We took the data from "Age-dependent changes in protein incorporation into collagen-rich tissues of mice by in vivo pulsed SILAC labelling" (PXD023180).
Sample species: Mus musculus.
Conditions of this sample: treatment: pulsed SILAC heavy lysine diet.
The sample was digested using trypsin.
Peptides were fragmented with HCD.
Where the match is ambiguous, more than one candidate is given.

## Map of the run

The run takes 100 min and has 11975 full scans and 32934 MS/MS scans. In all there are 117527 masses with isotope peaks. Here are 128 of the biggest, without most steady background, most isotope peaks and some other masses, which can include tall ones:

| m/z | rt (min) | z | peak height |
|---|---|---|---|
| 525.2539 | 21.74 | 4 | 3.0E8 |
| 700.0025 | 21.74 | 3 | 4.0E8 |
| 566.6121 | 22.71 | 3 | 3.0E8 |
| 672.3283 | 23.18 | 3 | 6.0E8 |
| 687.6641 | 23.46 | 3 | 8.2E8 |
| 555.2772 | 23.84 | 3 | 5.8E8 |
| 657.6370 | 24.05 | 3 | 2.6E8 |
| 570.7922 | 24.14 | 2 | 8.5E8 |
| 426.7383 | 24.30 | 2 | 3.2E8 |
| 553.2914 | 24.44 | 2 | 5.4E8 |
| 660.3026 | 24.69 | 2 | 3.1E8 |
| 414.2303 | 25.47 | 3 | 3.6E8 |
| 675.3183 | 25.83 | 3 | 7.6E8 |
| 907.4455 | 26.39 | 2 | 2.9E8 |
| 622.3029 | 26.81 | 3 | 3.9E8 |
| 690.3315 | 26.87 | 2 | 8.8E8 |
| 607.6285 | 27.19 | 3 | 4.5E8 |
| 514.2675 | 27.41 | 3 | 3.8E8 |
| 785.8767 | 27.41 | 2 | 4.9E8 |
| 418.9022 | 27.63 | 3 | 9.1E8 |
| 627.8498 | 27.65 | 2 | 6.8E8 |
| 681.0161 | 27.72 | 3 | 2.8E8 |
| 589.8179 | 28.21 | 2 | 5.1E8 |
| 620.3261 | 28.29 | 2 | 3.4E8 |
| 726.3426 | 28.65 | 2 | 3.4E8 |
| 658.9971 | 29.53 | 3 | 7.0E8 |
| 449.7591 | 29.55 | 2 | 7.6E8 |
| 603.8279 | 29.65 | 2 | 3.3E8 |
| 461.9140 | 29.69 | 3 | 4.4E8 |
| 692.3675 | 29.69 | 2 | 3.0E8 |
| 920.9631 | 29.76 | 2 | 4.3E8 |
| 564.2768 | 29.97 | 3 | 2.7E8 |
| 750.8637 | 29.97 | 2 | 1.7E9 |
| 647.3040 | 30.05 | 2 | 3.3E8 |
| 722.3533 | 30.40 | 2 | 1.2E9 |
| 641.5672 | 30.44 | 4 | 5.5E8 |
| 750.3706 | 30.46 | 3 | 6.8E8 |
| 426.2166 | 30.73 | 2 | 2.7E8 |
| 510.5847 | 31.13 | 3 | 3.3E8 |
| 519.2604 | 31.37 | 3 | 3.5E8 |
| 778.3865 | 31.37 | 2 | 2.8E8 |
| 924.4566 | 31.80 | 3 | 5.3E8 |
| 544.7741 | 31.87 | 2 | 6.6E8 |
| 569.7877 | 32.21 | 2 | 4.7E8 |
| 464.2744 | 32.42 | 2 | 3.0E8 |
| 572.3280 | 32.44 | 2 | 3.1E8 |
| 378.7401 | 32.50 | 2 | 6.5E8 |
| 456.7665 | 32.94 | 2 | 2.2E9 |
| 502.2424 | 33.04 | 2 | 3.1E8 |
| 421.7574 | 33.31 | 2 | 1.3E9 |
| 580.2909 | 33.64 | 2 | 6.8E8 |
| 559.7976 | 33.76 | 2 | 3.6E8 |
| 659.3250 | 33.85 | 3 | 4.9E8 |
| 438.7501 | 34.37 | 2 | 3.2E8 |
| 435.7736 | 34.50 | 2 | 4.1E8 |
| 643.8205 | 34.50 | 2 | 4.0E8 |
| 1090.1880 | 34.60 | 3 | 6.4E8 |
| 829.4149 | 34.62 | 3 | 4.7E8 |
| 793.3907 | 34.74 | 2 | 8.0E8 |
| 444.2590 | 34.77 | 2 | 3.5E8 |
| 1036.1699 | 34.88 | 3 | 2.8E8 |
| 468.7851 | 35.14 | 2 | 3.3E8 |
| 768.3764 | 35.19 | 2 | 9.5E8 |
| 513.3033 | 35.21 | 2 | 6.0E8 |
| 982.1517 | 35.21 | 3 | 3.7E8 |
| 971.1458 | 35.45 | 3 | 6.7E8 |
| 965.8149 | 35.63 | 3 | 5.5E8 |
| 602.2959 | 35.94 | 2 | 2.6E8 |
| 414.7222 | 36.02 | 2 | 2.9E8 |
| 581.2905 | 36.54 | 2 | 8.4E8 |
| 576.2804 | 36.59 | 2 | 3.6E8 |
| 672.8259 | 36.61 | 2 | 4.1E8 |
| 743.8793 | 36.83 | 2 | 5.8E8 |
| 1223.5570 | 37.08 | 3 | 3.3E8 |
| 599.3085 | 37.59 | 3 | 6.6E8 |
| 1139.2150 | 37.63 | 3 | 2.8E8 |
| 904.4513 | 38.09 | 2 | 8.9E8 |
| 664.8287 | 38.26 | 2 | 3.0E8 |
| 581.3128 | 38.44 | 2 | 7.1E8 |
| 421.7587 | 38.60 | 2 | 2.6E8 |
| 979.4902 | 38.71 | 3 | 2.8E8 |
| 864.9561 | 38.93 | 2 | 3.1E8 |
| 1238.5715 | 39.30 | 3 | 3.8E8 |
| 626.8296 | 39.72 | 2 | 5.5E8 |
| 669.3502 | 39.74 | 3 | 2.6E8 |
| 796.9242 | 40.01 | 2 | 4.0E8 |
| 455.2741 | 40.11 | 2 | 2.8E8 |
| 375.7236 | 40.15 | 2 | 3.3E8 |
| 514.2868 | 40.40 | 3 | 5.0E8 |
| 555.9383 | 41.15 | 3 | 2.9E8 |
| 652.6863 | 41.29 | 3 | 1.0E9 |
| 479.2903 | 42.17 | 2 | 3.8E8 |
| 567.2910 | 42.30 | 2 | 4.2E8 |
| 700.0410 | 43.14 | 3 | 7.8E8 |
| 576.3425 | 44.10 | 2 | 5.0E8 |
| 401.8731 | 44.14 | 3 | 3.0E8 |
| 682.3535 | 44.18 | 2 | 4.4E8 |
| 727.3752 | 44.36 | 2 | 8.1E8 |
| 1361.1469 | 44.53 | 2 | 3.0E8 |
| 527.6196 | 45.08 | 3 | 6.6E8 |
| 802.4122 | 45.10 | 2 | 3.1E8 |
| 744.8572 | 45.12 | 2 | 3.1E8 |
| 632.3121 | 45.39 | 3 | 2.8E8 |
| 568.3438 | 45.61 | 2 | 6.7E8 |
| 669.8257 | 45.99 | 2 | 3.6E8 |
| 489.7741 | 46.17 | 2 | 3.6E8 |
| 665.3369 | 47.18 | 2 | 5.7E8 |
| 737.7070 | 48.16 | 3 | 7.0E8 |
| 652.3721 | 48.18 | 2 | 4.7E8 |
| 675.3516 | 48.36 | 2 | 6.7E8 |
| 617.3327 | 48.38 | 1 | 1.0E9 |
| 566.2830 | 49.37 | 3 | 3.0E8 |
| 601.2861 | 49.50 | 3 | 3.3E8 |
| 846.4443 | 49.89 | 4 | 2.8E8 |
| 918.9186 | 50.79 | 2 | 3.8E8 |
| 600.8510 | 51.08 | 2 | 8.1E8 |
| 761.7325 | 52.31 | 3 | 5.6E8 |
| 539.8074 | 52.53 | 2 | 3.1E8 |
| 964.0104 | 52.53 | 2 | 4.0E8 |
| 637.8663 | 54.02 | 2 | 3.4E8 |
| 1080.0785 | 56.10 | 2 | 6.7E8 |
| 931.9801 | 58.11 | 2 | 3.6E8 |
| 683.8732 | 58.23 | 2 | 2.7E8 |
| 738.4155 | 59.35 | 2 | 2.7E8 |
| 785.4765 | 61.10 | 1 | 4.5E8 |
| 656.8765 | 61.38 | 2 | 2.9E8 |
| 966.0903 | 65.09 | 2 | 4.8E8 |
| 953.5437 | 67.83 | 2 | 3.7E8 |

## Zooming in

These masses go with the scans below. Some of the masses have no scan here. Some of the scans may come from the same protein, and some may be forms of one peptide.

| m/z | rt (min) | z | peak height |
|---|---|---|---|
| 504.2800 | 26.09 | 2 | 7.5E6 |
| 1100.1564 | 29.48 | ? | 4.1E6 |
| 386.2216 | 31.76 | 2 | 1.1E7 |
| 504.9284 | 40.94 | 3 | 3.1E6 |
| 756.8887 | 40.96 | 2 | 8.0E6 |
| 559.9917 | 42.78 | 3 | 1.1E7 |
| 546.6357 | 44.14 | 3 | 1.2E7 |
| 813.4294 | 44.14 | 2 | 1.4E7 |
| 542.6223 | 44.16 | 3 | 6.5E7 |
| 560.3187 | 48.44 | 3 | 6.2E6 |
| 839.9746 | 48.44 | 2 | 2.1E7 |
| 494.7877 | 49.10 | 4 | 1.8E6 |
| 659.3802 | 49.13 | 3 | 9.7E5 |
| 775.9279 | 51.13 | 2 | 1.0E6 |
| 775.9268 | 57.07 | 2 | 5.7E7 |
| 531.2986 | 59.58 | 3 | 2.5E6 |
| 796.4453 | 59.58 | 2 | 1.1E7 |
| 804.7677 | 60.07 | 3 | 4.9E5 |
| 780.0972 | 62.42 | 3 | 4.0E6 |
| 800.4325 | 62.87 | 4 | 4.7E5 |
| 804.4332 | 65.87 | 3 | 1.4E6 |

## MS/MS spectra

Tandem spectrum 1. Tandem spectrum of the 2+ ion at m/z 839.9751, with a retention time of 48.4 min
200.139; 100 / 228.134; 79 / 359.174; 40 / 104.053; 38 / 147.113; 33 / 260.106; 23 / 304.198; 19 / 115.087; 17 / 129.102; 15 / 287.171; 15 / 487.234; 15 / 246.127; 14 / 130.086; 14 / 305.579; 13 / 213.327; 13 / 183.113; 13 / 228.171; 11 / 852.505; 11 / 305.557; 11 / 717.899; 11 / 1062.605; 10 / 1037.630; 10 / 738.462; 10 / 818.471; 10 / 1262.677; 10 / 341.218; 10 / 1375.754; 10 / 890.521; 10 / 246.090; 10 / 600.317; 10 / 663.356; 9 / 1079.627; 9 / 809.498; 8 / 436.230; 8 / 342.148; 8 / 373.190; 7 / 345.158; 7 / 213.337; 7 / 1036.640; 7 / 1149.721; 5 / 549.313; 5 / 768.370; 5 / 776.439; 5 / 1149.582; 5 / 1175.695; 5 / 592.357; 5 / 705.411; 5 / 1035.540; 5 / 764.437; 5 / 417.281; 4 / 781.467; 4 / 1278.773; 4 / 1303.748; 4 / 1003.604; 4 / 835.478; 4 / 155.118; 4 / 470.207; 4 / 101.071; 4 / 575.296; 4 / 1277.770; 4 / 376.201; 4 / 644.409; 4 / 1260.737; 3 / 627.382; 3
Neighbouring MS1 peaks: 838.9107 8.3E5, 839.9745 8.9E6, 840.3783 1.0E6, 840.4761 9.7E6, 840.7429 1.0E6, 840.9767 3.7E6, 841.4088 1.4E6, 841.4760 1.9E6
Fragment ions: 147.113 y1 +K; 304.198 y2 +R[Deamidated]; 417.281 y3 +L; 644.409 y5 +NI; 781.467 y6 +H; 852.505 y7 +A; 1079.627 y9 +NL; 228.134 b2 +NL; 359.174 b3 +M; 487.234 b4 +Q; 600.317 b5 +L; 1035.540 b9; 1149.582 b10 +N; 575.296 b10++; 1262.677 b11 +I; 1375.754 b12 +L; 129.102 y1-H2O; 130.086 y1-NH3; 287.171 y2-NH3; 627.382 y5-NH3; 764.437 y6-NH3; 835.478 y7-NH3; 1062.605 y9-NH3; 1175.695 y10-NH3; 1303.748 y11-NH3; 717.899 y12-NH3++; 342.148 b3-NH3; 470.207 b4-NH3; 200.139 a2; 260.106 internal MQ; 341.218 internal LNL; 373.190 internal LMQ; 436.230 internal NLAH; 101.071 immonium Q; 104.053 immonium M
Best hit: NLMQLNLAHNILR[Deamidated]K
P(correct): 90%

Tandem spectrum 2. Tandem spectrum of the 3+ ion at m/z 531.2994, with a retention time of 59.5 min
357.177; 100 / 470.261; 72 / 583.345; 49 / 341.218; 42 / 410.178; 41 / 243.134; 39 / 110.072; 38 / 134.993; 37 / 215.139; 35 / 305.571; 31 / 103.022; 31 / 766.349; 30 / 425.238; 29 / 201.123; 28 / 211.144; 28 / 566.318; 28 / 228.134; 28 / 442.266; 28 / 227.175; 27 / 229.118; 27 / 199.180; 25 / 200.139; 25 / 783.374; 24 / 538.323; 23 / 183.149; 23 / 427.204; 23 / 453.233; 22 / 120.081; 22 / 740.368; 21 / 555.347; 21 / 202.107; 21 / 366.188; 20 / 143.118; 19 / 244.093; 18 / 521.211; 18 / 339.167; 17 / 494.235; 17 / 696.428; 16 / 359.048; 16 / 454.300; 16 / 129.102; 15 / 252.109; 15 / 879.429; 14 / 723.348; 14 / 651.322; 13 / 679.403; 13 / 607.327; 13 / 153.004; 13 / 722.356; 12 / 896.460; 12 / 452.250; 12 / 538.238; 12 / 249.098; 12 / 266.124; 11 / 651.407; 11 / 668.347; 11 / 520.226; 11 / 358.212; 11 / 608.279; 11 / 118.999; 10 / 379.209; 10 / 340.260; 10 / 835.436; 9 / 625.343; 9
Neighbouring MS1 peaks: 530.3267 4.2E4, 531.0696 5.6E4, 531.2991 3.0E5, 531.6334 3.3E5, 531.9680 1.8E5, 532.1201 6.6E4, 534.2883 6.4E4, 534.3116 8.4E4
Fragment ions: 427.204 y3 +HNR[Deamidated]; 668.347 y5 +LQ; 783.374 y6 +D; 896.460 y7 +L; 243.134 b2 +LE; 357.177 b3 +N; 470.261 b4 +L; 583.345 b5 +L; 696.428 b6 +L; 410.178 y3-NH3; 538.238 y4-NH3; 651.322 y5-NH3; 766.349 y6-NH3; 879.429 y7-NH3; 339.167 b3-H2O; 452.250 b4-H2O; 453.233 b4-NH3; 566.318 b5-NH3; 679.403 b6-NH3; 215.139 a2; 442.266 a4; 555.347 a5; 199.180 internal LL-CO; 200.139 internal NL-CO; 201.123 internal LD-CO; 227.175 internal LL; 228.134 internal NL; 229.118 internal LD; 244.093 internal EN; 252.109 internal HN; 266.124 internal QH; 340.260 internal LLL; 341.218 internal NLL; 379.209 internal LQH; 454.300 internal NLLL; 494.235 internal DLQH; 110.072 immonium H
Best hit: LENLLLLDLQHNR[Deamidated]
P(correct): 90%

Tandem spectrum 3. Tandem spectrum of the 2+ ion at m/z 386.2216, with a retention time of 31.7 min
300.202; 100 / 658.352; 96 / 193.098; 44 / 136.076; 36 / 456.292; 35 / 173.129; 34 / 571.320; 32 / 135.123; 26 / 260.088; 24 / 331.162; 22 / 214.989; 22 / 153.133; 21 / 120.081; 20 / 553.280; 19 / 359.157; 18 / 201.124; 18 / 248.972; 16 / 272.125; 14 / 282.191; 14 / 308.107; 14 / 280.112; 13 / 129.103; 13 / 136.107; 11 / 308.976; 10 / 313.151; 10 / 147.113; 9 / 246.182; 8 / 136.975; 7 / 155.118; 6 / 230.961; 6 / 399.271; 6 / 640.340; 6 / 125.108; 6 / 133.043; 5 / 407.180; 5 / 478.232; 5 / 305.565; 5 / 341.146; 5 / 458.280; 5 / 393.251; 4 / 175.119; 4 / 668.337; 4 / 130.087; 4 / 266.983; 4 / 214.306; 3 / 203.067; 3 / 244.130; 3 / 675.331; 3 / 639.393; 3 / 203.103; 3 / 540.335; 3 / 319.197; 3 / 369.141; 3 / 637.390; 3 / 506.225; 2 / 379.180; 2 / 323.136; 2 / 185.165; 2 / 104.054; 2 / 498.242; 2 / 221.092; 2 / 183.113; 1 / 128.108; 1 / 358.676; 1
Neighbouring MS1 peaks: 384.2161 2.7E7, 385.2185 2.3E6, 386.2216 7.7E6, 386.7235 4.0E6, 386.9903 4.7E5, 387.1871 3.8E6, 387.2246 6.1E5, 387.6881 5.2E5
Fragment ions: 153.133 y1 +K[Label:13C(6)]; 300.202 y2 +F; 399.271 y3 +V; 456.292 y4 +G; 571.320 y5 +D; 658.352 y6 +S; 201.124 b2 +LS; 135.123 y1-H2O; 136.107 y1-NH3; 282.191 y2-H2O; 640.340 y6-H2O; 183.113 b2-H2O; 173.129 a2; 203.067 internal SD; 260.088 internal SDG; 272.125 internal DGV; 359.157 internal SDGV; 120.081 immonium F
Best hit: LSDGVFK[Label:13C(6)]
P(correct): 99%

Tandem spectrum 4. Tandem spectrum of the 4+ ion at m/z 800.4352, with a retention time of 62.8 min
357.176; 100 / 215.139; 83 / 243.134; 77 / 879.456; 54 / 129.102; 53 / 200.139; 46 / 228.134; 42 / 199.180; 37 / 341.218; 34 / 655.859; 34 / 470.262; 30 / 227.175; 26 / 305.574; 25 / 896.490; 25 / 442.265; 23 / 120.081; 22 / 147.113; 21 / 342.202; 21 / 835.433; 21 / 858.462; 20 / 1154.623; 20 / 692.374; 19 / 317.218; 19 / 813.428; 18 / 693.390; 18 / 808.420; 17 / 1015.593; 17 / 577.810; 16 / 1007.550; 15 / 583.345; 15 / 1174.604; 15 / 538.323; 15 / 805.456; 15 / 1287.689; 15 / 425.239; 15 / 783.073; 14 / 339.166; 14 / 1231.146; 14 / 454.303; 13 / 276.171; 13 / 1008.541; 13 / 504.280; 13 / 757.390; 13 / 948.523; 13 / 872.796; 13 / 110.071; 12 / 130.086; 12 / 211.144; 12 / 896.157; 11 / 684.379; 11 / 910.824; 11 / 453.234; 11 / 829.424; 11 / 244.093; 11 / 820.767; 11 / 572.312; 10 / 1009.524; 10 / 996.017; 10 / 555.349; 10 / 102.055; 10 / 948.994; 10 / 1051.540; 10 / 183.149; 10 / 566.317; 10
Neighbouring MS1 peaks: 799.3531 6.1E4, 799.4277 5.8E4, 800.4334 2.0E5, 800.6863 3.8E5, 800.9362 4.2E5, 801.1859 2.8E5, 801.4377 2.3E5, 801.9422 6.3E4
Compared with scan 2, this peptide measures about 1606.84 Da heavier. Shared peaks include that scan's b2, b3, b4 and b5.
Fragment ions: 147.113 y1 +K; 317.218 y3 +GL; 693.390 y6 +TFQ; 808.420 y7 +D; 879.456 y8 +A; 1007.550 y9 +K; 504.280 y9++; 1154.623 y10 +F; 577.810 y10++; 655.859 y12++ +GV; 813.428 y15++ +LSD; 948.994 y17++ +NR[Deamidated]; 872.796 y23+++; 243.134 b2 +LE; 357.176 b3 +N; 470.262 b4 +L; 583.345 b5 +L; 129.102 y1-H2O; 130.086 y1-NH3; 339.166 b3-H2O; 453.234 b4-NH3; 566.317 b5-NH3; 215.139 a2; 442.265 a4; 555.349 a5; 199.180 internal LL-CO; 200.139 internal KA; 227.175 internal LL; 228.134 internal NL; 244.093 internal EN; 276.171 internal FK; 341.218 internal NLL; 342.202 internal LLD; 454.303 internal NLLL; 102.055 immonium E; 110.071 immonium H; 120.081 immonium F
Best hit: LENLLLLDLQHNR[Deamidated]LSDGVFKADTFQGLK
P(correct): 80%
Other possibilities: LENLLLLDLQHN[Deamidated]RLSDGVFKADTFQGLK - 15%
The doubt is over which residue is modified.

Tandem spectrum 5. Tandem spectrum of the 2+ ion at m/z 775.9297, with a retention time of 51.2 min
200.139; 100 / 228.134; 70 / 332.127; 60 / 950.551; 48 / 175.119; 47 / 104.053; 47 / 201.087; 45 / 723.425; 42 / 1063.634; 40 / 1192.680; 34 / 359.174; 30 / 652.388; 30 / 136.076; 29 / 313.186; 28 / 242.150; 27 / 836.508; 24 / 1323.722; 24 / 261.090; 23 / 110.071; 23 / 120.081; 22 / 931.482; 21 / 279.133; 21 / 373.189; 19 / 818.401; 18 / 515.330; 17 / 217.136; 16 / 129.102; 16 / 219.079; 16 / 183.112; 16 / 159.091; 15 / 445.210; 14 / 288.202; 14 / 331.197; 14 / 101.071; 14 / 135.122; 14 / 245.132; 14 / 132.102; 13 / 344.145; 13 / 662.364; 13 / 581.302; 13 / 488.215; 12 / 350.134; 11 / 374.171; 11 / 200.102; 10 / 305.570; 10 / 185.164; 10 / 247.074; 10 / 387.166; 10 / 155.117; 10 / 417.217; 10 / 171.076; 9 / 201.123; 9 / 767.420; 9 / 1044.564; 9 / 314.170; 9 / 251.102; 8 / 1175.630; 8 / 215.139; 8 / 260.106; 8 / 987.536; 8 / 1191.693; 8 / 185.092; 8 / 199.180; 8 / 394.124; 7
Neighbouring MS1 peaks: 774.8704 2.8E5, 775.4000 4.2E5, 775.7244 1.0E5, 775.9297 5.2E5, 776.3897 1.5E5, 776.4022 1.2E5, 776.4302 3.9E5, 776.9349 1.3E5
Fragment ions: 175.119 y1 +R; 288.202 y2 +L; 515.330 y4 +NI; 652.388 y5 +H; 723.425 y6 +A; 836.508 y7 +L; 950.551 y8 +N; 1063.634 y9 +L; 1192.680 y10 +Q[Deamidated]; 1323.722 y11 +M; 662.364 y11++; 228.134 b2 +NL; 359.174 b3 +M; 488.215 b4 +Q[Deamidated]; 200.139 a2; 767.420 prec-NH3++; 217.136 internal LM-CO; 245.132 internal LM; 261.090 internal MQ[Deamidated]; 374.171 internal LMQ[Deamidated]; 104.053 immonium M; 110.071 immonium H
Best hit: NLMQ[Deamidated]LNLAHNILR
P(correct): 99%

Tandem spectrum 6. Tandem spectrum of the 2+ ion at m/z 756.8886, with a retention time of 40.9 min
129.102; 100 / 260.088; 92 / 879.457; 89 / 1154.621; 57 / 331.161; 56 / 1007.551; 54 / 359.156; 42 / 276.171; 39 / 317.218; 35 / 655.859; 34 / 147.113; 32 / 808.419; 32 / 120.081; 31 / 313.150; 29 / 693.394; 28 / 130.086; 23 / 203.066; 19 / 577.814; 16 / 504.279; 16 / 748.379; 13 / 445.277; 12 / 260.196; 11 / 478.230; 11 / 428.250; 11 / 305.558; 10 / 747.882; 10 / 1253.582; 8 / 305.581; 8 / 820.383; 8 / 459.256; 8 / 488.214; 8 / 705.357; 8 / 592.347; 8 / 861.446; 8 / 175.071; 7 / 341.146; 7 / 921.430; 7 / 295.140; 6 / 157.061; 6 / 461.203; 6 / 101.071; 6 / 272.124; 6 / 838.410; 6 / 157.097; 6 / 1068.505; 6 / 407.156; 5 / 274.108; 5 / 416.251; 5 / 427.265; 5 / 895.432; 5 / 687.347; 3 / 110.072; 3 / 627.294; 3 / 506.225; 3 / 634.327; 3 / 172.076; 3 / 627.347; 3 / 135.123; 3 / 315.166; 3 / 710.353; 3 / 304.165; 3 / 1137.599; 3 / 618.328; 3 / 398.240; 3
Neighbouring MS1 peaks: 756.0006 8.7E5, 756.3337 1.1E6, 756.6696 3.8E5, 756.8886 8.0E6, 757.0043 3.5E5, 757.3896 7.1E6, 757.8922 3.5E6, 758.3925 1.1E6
Fragment ions: 147.113 y1 +K; 260.196 y2 +L; 317.218 y3 +G; 445.277 y4 +Q; 592.347 y5 +F; 693.394 y6 +T; 808.419 y7 +D; 879.457 y8 +A; 1007.551 y9 +K; 504.279 y9++; 1154.621 y10 +F; 577.814 y10++; 627.347 y11++ +V; 655.859 y12++ +G; 203.066 b2 +SD; 260.088 b3 +G; 359.156 b4 +V; 506.225 b5 +F; 705.357 b7 +KA; 820.383 b8 +D; 921.430 b9 +T; 1068.505 b10 +F; 1253.582 b12 +QG; 627.294 b12++; 129.102 y1-H2O; 130.086 y1-NH3; 427.265 y4-H2O; 428.250 y4-NH3; 861.446 y8-H2O; 1137.599 y10-NH3; 341.146 b4-H2O; 488.214 b5-H2O; 687.347 b7-H2O; 175.071 a2; 331.161 a4; 478.230 a5; 747.882 prec-H2O++; 748.379 prec-NH3++; 157.097 internal GV; 272.124 internal DGV; 276.171 internal FK; 304.165 internal GVF; 315.166 internal KAD; 101.071 immonium Q; 120.081 immonium F
Best hit: SDGVFKADTFQGLK
P(correct): 99%

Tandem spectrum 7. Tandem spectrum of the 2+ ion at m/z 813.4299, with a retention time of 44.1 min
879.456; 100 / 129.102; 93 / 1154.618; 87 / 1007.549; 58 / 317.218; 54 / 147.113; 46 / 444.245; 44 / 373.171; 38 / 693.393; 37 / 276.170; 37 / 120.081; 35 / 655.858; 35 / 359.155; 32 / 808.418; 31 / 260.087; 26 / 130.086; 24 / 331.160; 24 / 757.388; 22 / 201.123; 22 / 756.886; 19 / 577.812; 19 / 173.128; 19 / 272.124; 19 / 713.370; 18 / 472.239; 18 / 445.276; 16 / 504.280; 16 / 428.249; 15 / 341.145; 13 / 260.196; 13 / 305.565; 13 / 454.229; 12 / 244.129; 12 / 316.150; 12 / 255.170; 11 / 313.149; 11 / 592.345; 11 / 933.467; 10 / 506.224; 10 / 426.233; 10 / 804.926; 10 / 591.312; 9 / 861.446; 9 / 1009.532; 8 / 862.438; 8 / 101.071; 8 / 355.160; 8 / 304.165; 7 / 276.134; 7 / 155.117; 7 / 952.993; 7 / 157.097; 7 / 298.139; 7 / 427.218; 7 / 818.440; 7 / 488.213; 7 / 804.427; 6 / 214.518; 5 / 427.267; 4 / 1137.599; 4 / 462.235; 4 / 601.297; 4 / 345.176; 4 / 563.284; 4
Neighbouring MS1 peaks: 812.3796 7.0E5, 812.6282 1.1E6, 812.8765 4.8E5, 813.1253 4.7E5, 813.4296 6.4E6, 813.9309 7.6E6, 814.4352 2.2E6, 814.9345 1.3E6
Compared with scan 6, the neutral mass is about 113.08 Da heavier. Recurring here: scan 6's y6, y7, y8, y9, y9++, y10, y10++ and y12++. Moved by the same mass: scan 6's b2 to 316.150 (b3 here), b3 to 373.171 (b4 here), b4 to 472.239 (b5 here), b7 to 818.440 (b8 here), b8 to 933.467 (b9 here).
Fragment ions: 147.113 y1 +K; 260.196 y2 +L; 317.218 y3 +G; 445.276 y4 +Q; 592.345 y5 +F; 693.393 y6 +T; 808.418 y7 +D; 879.456 y8 +A; 1007.549 y9 +K; 504.280 y9++; 1154.618 y10 +F; 577.812 y10++; 655.858 y12++ +GV; 713.370 y13++ +D; 756.886 y14++ +S; 201.123 b2 +LS; 316.150 b3 +D; 373.171 b4 +G; 472.239 b5 +V; 818.440 b8 +FKA; 933.467 b9 +D; 129.102 y1-H2O; 130.086 y1-NH3; 427.267 y4-H2O; 428.249 y4-NH3; 861.446 y8-H2O; 1137.599 y10-NH3; 298.139 b3-H2O; 355.160 b4-H2O; 454.229 b5-H2O; 601.297 b6-H2O; 173.128 a2; 345.176 a4; 444.245 a5; 804.427 prec-H2O++; 157.097 internal GV; 260.087 internal SDG; 272.124 internal DGV; 276.134 internal FQ; 276.170 internal FK; 304.165 internal GVF; 359.155 internal SDGV; 462.235 internal FKAD; 101.071 immonium Q; 120.081 immonium F; 757.388 y14++ isotope; 804.926 prec-H2O++ isotope
Best hit: LSDGVFKADTFQGLK
P(correct): 99%

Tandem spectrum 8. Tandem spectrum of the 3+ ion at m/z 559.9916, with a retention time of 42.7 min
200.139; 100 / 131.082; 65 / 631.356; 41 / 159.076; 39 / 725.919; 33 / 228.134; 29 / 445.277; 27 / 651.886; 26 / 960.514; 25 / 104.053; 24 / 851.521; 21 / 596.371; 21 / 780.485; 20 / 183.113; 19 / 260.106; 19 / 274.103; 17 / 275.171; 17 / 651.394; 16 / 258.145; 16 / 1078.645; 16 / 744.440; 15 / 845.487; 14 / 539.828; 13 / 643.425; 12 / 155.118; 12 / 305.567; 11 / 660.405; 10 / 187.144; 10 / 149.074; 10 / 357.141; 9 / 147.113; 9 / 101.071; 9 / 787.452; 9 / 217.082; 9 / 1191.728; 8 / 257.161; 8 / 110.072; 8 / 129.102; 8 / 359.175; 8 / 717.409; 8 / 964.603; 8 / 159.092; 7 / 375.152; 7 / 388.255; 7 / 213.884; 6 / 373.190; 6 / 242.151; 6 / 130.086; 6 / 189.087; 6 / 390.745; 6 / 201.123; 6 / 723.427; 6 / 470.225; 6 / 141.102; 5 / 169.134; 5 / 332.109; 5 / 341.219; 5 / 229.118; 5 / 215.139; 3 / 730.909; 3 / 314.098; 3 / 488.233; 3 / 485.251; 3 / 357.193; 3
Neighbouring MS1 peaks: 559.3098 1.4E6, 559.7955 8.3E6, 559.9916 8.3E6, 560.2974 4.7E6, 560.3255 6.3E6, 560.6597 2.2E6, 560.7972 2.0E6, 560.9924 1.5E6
Against scan 1, the neutral mass is about 0.98 Da lighter. The peaks in common include that scan's b2, b3 and y1. Shifted by that mass: that scan's y5 to 643.425, y6 to 780.485, y7 to 851.521, y9 to 1078.645.
Fragment ions: 147.113 y1 +K; 643.425 y5; 780.485 y6 +H; 390.745 y6++; 851.521 y7 +A; 964.603 y8 +L; 1078.645 y9 +N; 539.828 y9++; 1191.728 y10 +L; 596.371 y10++; 660.405 y11++ +Q; 725.919 y12++ +M; 228.134 b2 +NL; 359.175 b3 +M; 129.102 y1-H2O; 130.086 y1-NH3; 651.886 y11-NH3++; 717.409 y12-NH3++; 200.139 a2; 242.151 internal QL; 260.106 internal MQ; 341.219 internal LNL; 373.190 internal LMQ; 101.071 immonium Q; 104.053 immonium M; 110.072 immonium H
Best hit: NLMQLNLAHNILRK
P(correct): 99%
Further peaks fit a co-eluting peptide: SADTLWGIQK (2+, m/z 559.80): 159.076 b2; 274.103 b3; 275.171 y2; 375.152 b4; 388.255 y3; 445.277 y4; 488.233 b5; 631.356 y5; 744.440 y6; 845.487 y7; 960.514 y8

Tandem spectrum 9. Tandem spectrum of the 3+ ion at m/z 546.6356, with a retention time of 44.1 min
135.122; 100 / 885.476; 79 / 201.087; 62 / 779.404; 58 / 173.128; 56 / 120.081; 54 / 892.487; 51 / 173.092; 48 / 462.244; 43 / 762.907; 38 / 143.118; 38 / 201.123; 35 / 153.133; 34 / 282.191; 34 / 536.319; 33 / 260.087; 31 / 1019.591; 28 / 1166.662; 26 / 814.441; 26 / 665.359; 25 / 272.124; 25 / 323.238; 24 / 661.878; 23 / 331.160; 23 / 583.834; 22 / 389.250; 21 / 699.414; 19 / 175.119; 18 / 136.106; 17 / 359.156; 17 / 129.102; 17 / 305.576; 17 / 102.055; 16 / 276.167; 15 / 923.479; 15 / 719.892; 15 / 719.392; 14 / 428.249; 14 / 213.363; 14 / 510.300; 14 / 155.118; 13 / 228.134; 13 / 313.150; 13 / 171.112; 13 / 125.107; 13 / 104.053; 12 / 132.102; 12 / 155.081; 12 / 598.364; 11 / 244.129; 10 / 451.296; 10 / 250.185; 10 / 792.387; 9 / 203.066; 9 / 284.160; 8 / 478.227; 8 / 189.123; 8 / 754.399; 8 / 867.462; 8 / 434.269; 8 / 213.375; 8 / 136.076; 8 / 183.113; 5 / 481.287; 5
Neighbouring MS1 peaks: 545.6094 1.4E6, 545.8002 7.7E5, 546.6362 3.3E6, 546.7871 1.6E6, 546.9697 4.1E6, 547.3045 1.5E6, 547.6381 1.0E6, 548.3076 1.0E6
Against scan 7, this peptide measures about 12.04 Da heavier. Recurring here: that scan's b2. Shifted by that mass, divided by the ion's charge: that scan's y9 to 1019.591, y9++ to 510.300, y10 to 1166.662, y10++ to 583.834, y12++ to 661.878.
Fragment ions: 153.133 y1 +K[Label:13C(6)]; 323.238 y3 +GL; 451.296 y4 +Q; 598.364 y5 +F; 699.414 y6 +T; 814.441 y7 +D; 885.476 y8 +A; 1019.591 y9 +K[Label:13C(6)]; 510.300 y9++; 1166.662 y10 +F; 583.834 y10++; 661.878 y12++ +GV; 719.392 y13++ +D; 762.907 y14++ +S; 201.123 b2 +LS; 135.122 y1-H2O; 136.106 y1-NH3; 434.269 y4-NH3; 867.462 y8-H2O; 754.399 y14-NH3++; 183.113 b2-H2O; 173.128 a2; 260.087 internal SDG; 272.124 internal DGV; 359.156 internal SDGV; 120.081 immonium F; 719.892 y13++ isotope
Best hit: LSDGVFK[Label:13C(6)]ADTFQGLK[Label:13C(6)]
P(correct): 99%

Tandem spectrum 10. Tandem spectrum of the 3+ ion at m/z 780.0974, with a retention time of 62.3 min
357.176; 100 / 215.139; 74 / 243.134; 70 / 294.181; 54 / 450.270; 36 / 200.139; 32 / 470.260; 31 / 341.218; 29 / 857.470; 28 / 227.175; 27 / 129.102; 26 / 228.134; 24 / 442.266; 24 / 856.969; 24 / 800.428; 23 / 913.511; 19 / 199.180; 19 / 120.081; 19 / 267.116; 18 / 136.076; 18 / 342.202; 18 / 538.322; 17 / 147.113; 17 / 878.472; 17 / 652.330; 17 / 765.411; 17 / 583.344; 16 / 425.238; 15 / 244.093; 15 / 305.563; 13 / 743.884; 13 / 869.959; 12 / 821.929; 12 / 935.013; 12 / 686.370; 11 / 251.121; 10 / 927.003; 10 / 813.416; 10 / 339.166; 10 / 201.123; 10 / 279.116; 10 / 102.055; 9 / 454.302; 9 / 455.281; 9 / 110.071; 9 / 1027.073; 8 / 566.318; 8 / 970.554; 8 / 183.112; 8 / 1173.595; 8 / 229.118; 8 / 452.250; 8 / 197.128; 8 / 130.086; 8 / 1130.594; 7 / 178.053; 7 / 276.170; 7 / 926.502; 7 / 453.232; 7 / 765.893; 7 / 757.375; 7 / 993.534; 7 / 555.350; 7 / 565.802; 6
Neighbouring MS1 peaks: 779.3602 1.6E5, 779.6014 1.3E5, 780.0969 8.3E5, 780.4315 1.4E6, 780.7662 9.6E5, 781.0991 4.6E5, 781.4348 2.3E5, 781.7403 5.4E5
Relative to scan 2, the neutral mass is about 746.39 Da heavier. Shared peaks include scan 2's b2, b3, b4 and b5. Moved by the same mass: that scan's y3 to 1173.595 (y10 here).
Fragment ions: 147.113 y1 +K; 294.181 y2 +F; 197.128 y3++ +V; 450.270 y4 +G; 652.330 y6 +SD; 765.411 y7 +L; 1173.595 y10 +HNR[Deamidated]; 821.929 y14++; 878.472 y15++ +L; 935.013 y16++ +L; 243.134 b2 +LE; 357.176 b3 +N; 470.260 b4 +L; 583.344 b5 +L; 129.102 y1-H2O; 130.086 y1-NH3; 276.170 y2-H2O; 813.416 y14-NH3++; 869.959 y15-NH3++; 926.502 y16-NH3++; 339.166 b3-H2O; 452.250 b4-H2O; 453.232 b4-NH3; 566.318 b5-NH3; 215.139 a2; 442.266 a4; 555.350 a5; 183.112 internal LS-H2O; 199.180 internal LL-CO; 200.139 internal NL-CO; 201.123 internal LS; 227.175 internal LL; 228.134 internal NL; 229.118 internal LD; 244.093 internal EN; 341.218 internal NLL; 342.202 internal LLD; 454.302 internal NLLL; 102.055 immonium E; 110.071 immonium H; 120.081 immonium F; 927.003 y16-NH3++ isotope
Best hit: LENLLLLDLQHNR[Deamidated]LSDGVFK
P(correct): 95%

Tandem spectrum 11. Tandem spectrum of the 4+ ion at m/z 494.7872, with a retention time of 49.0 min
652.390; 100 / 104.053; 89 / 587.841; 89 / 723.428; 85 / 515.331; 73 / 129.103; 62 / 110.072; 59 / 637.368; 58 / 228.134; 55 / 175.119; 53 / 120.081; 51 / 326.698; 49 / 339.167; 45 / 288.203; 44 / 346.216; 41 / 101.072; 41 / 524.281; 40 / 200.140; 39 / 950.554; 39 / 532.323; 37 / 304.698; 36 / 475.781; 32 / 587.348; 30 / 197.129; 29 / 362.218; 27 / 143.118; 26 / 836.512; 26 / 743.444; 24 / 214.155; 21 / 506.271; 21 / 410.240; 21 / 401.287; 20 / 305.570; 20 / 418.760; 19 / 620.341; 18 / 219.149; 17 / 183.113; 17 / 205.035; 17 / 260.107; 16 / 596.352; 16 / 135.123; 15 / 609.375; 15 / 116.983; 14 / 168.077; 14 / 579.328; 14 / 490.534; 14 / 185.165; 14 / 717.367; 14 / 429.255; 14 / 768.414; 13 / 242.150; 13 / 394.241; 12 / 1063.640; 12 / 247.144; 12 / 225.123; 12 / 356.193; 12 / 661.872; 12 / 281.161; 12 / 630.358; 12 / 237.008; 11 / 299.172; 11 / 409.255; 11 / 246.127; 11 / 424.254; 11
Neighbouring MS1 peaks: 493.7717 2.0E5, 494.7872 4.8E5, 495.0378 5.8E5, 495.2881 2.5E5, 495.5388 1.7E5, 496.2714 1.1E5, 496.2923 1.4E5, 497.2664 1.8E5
Against scan 5, the neutral mass is about 425.27 Da heavier. Recurring here: scan 5's y1, y2, y4, y5, y6, y7, y8 and y9.
Fragment ions: 175.119 y1 +R; 288.203 y2 +L; 401.287 y3 +I; 515.331 y4 +N; 652.390 y5 +H; 326.698 y5++; 723.428 y6 +A; 362.218 y6++; 836.512 y7 +L; 418.760 y7++; 950.554 y8 +N; 475.781 y8++; 1063.640 y9 +L; 532.323 y9++; 596.352 y10++ +Q; 661.872 y11++ +M; 299.172 b3 +QGL; 587.841 y10-NH3++; 168.077 b2-H2O; 281.161 b3-H2O; 409.255 b4-H2O; 410.240 b4-NH3; 524.281 b5-NH3; 637.368 b6-NH3; 768.414 b7-NH3; 101.072 a1; 490.534 prec-NH3++++; 200.140 internal NL-CO; 214.155 internal QL-CO; 228.134 internal NL; 242.150 internal QL; 260.107 internal MQ; 356.193 internal QLN; 104.053 immonium M; 110.072 immonium H
Best hit: QGLKNLMQLNLAHNILR
P(correct): 99%

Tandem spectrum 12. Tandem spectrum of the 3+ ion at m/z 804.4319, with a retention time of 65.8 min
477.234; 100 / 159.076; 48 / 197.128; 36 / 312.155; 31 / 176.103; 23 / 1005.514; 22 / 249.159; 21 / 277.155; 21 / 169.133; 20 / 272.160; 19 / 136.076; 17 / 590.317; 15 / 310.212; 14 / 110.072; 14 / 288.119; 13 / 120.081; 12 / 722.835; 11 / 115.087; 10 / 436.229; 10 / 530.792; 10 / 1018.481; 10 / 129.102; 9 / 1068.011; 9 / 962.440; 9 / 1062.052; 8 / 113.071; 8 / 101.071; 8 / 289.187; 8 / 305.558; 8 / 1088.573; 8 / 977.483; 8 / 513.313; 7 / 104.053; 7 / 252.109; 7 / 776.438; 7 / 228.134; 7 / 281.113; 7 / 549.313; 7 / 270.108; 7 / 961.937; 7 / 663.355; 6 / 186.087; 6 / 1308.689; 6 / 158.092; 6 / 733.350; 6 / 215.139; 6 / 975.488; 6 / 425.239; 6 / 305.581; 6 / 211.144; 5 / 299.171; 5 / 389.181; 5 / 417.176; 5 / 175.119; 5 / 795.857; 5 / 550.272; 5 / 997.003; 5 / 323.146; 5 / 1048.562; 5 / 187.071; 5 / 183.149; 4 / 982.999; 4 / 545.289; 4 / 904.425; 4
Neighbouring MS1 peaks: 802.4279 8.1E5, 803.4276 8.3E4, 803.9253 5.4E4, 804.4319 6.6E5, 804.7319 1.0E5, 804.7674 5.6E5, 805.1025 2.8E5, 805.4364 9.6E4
Fragment ions: 176.103 y1 +R[Deamidated]; 289.187 y2 +L; 187.071 b2 +AD; 288.119 b3 +T; 733.350 b7; 975.488 b9 +KN; 1088.573 b10 +L; 1005.514 b18++; 1062.052 b19++ +I; 158.092 y1-H2O; 272.160 y2-NH3; 270.108 b3-H2O; 417.176 b4-H2O; 997.003 b18-NH3++; 159.076 a2; 299.171 internal QGL; 323.146 internal AHN; 436.229 internal NLAH; 101.071 immonium Q; 104.053 immonium M; 110.072 immonium H; 120.081 immonium F
Best hit: ADTFQGLKNLMQLNLAHNILR[Deamidated]
P(correct): 40%

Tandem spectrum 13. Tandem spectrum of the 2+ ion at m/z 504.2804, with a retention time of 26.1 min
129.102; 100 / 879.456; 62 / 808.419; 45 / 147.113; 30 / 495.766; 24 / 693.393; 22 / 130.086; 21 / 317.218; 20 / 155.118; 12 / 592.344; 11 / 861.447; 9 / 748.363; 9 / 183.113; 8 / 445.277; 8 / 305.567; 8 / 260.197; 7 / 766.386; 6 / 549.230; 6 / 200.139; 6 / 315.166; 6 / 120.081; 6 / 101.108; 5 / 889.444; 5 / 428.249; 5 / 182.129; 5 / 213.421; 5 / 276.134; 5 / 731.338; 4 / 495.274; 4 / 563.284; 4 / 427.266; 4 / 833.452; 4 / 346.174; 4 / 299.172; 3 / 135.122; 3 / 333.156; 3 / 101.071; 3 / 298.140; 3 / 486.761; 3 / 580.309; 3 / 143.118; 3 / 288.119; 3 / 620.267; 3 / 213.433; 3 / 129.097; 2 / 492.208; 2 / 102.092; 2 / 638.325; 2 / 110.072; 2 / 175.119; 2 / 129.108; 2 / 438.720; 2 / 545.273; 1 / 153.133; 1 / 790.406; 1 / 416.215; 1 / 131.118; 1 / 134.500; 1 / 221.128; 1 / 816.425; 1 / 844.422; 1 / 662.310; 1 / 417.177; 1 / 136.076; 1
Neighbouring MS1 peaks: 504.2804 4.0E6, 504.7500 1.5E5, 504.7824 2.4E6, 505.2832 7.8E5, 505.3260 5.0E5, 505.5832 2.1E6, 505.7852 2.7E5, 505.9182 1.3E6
Against scan 6, this peptide measures about 505.22 Da lighter. The peaks in common include that scan's y1, y2, y3, y4, y5, y6, y7 and y8. Moved by the same mass: scan 6's b7 to 200.139 (b2 here), b8 to 315.166 (b3 here), b9 to 416.215 (b4 here), b10 to 563.284 (b5 here), b12 to 748.363 (b7 here).
Fragment ions: 147.113 y1 +K; 260.197 y2 +L; 317.218 y3 +G; 445.277 y4 +Q; 592.344 y5 +F; 693.393 y6 +T; 808.419 y7 +D; 879.456 y8 +A; 200.139 b2 +KA; 315.166 b3 +D; 416.215 b4 +T; 563.284 b5 +F; 346.174 b6++ +Q; 748.363 b7 +G; 861.447 b8 +L; 129.102 y1-H2O; 130.086 y1-NH3; 427.266 y4-H2O; 428.249 y4-NH3; 790.406 y7-H2O; 182.129 b2-H2O; 183.113 b2-NH3; 298.140 b3-NH3; 545.273 b5-H2O; 731.338 b7-NH3; 844.422 b8-NH3; 101.108 a1; 833.452 a8; 495.274 prec-H2O++; 495.766 prec-NH3++; 276.134 internal FQ; 288.119 internal ADT; 299.172 internal QGL; 333.156 internal FQG; 492.208 internal DTFQ; 101.071 immonium Q; 120.081 immonium F
Best hit: KADTFQGLK
P(correct): 99%

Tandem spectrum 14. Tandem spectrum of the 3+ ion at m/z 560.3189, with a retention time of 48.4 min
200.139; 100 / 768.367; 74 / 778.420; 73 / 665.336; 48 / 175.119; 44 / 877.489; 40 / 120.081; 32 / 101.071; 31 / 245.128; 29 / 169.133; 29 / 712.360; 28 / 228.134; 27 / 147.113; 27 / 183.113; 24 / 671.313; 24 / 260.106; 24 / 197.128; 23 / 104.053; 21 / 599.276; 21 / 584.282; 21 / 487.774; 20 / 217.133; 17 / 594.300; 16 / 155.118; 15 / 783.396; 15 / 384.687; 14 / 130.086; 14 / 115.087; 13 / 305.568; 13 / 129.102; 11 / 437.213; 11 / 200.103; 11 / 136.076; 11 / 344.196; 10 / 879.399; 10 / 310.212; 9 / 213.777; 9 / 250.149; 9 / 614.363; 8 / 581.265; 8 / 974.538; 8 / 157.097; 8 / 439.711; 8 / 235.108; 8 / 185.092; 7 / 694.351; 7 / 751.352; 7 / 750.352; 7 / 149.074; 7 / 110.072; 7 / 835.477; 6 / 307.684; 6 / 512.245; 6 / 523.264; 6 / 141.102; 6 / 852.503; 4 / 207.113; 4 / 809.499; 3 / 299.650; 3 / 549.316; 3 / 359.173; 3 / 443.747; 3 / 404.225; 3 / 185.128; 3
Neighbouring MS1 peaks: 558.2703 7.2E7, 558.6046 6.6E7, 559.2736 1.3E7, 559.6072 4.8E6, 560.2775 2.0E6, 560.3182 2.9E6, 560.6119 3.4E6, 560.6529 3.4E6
Fragment ions: nothing assigned
Best hit: no peptide assigned

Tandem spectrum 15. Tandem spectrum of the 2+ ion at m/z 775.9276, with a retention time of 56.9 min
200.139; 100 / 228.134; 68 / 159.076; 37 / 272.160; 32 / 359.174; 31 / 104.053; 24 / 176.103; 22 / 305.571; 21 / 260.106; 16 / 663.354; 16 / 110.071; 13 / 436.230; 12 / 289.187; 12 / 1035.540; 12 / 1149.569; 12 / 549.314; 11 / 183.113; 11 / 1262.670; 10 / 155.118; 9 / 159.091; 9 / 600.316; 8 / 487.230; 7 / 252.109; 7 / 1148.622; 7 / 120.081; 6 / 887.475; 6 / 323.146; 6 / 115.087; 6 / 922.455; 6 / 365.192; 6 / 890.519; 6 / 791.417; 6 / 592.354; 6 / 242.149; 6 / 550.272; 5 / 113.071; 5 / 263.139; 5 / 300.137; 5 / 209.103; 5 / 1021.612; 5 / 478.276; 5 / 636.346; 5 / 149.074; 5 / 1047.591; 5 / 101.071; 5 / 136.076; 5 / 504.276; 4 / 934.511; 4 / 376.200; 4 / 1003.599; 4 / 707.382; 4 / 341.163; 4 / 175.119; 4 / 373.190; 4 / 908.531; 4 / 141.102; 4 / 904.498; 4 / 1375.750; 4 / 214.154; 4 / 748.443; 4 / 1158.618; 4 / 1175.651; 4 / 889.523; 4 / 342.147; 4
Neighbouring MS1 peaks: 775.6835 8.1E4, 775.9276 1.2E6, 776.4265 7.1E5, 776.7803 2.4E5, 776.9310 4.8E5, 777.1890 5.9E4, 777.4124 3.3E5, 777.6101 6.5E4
Against scan 1, the neutral mass is about 128.10 Da lighter. The peaks in common include scan 1's b2, b3, b4, b5, b9, b11 and b12. Shifted by that mass: scan 1's y2 to 176.103 (y1 here), y3 to 289.187 (y2 here).
Fragment ions: 176.103 y1 +R[Deamidated]; 289.187 y2 +L; 228.134 b2 +NL; 359.174 b3 +M; 487.230 b4 +Q; 600.316 b5 +L; 1035.540 b9; 1262.670 b11 +NI; 1375.750 b12 +L; 159.076 y1-NH3; 272.160 y2-NH3; 636.346 y5-NH3; 707.382 y6-NH3; 934.511 y8-NH3; 1047.591 y9-NH3; 1175.651 y10-NH3; 341.163 b3-H2O; 342.147 b3-NH3; 200.139 a2; 209.103 internal AH; 214.154 internal QL-CO; 242.149 internal QL; 252.109 internal HN; 260.106 internal MQ; 323.146 internal AHN; 365.192 internal HNI; 373.190 internal LMQ; 436.230 internal NLAH; 478.276 internal HNIL; 101.071 immonium Q; 104.053 immonium M; 110.071 immonium H
Best hit: NLMQLNLAHNILR[Deamidated]
P(correct): 90%

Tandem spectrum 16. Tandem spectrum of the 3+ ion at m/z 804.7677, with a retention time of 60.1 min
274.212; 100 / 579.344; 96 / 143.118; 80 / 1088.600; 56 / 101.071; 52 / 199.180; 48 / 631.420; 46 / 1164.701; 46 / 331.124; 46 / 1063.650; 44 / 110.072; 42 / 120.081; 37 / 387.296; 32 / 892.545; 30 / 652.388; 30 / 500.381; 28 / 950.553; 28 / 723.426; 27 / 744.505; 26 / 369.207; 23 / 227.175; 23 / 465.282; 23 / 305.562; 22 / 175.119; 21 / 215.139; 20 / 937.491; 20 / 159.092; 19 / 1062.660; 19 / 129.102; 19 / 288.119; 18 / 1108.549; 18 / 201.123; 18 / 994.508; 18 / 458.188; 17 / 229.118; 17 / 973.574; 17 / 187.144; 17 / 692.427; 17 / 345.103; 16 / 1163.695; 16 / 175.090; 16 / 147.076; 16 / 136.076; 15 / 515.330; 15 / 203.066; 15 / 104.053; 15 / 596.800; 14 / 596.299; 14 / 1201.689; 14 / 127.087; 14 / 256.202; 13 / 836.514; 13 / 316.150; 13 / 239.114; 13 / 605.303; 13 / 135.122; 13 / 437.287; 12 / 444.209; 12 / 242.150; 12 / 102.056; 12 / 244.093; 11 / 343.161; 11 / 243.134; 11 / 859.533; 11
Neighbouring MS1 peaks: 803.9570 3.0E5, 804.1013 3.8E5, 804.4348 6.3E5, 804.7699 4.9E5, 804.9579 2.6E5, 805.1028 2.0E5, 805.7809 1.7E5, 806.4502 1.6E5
Fragment ions: 175.119 y1 +R; 515.330 y4 +NIL; 652.388 y5 +H; 723.426 y6 +A; 836.514 y7 +L; 950.553 y8 +N; 288.119 b3 +ADT; 101.071 immonium Q; 104.053 immonium M; 110.072 immonium H; 120.081 immonium F
Best hit: ADTFQGLKN[Deamidated]LMQLNLAHNILR isolated at M+1
P(correct): 65%
Other possibilities: ADTFQGLKNLMQ[Deamidated]LNLAHNILR isolated at M+1 - 10%; ADTFQ[Deamidated]GLKNLMQLNLAHNILR isolated at M+1 - 10%

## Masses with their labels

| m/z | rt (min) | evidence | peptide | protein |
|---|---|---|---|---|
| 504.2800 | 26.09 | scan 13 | KADTFQGLK | Prelp |
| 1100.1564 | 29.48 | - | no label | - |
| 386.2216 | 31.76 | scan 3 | LSDGVFK[Label:13C(6)] | Prelp |
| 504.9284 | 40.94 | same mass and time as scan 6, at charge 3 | SDGVFKADTFQGLK | Prelp |
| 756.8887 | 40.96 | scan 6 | SDGVFKADTFQGLK | Prelp |
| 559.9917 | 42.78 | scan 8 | NLMQLNLAHNILRK | Prelp |
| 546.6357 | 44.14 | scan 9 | LSDGVFK[Label:13C(6)]ADTFQGLK[Label:13C(6)] | Prelp |
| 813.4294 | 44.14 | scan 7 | LSDGVFKADTFQGLK | Prelp |
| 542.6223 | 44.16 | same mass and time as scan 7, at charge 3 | LSDGVFKADTFQGLK | Prelp |
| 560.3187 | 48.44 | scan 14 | no label | - |
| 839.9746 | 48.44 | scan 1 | NLMQLNLAHNILR[Deamidated]K | Prelp |
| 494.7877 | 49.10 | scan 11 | QGLKNLMQLNLAHNILR | Prelp |
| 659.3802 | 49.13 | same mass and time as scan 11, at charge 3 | QGLKNLMQLNLAHNILR | Prelp |
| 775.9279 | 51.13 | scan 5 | NLMQ[Deamidated]LNLAHNILR | Prelp |
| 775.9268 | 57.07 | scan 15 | NLMQLNLAHNILR[Deamidated] | Prelp |
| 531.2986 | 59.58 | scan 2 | LENLLLLDLQHNR[Deamidated] | Prelp |
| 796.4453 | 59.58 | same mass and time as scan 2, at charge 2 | LENLLLLDLQHNR[Deamidated] | Prelp |
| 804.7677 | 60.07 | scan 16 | ADTFQGLKN[Deamidated]LMQLNLAHNILR isolated at M+1 (uncertain) | Prelp |
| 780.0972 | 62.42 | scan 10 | LENLLLLDLQHNR[Deamidated]LSDGVFK | Prelp |
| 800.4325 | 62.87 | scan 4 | LENLLLLDLQHNR[Deamidated]LSDGVFKADTFQGLK (site uncertain) | Prelp |
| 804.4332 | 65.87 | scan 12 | ADTFQGLKNLMQLNLAHNILR[Deamidated] (only a guess) | Prelp, if the peptide is right |

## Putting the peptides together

- Scans 1, 2, 3, 4, 5, 6, 7, 8, 9, 10, 11, 13, 15 and 16: 11 peptides of Prolargin (Prelp, Q9JK53). These scans cover residues 190-231 of its 378 residues. Scan 12 may belong here too.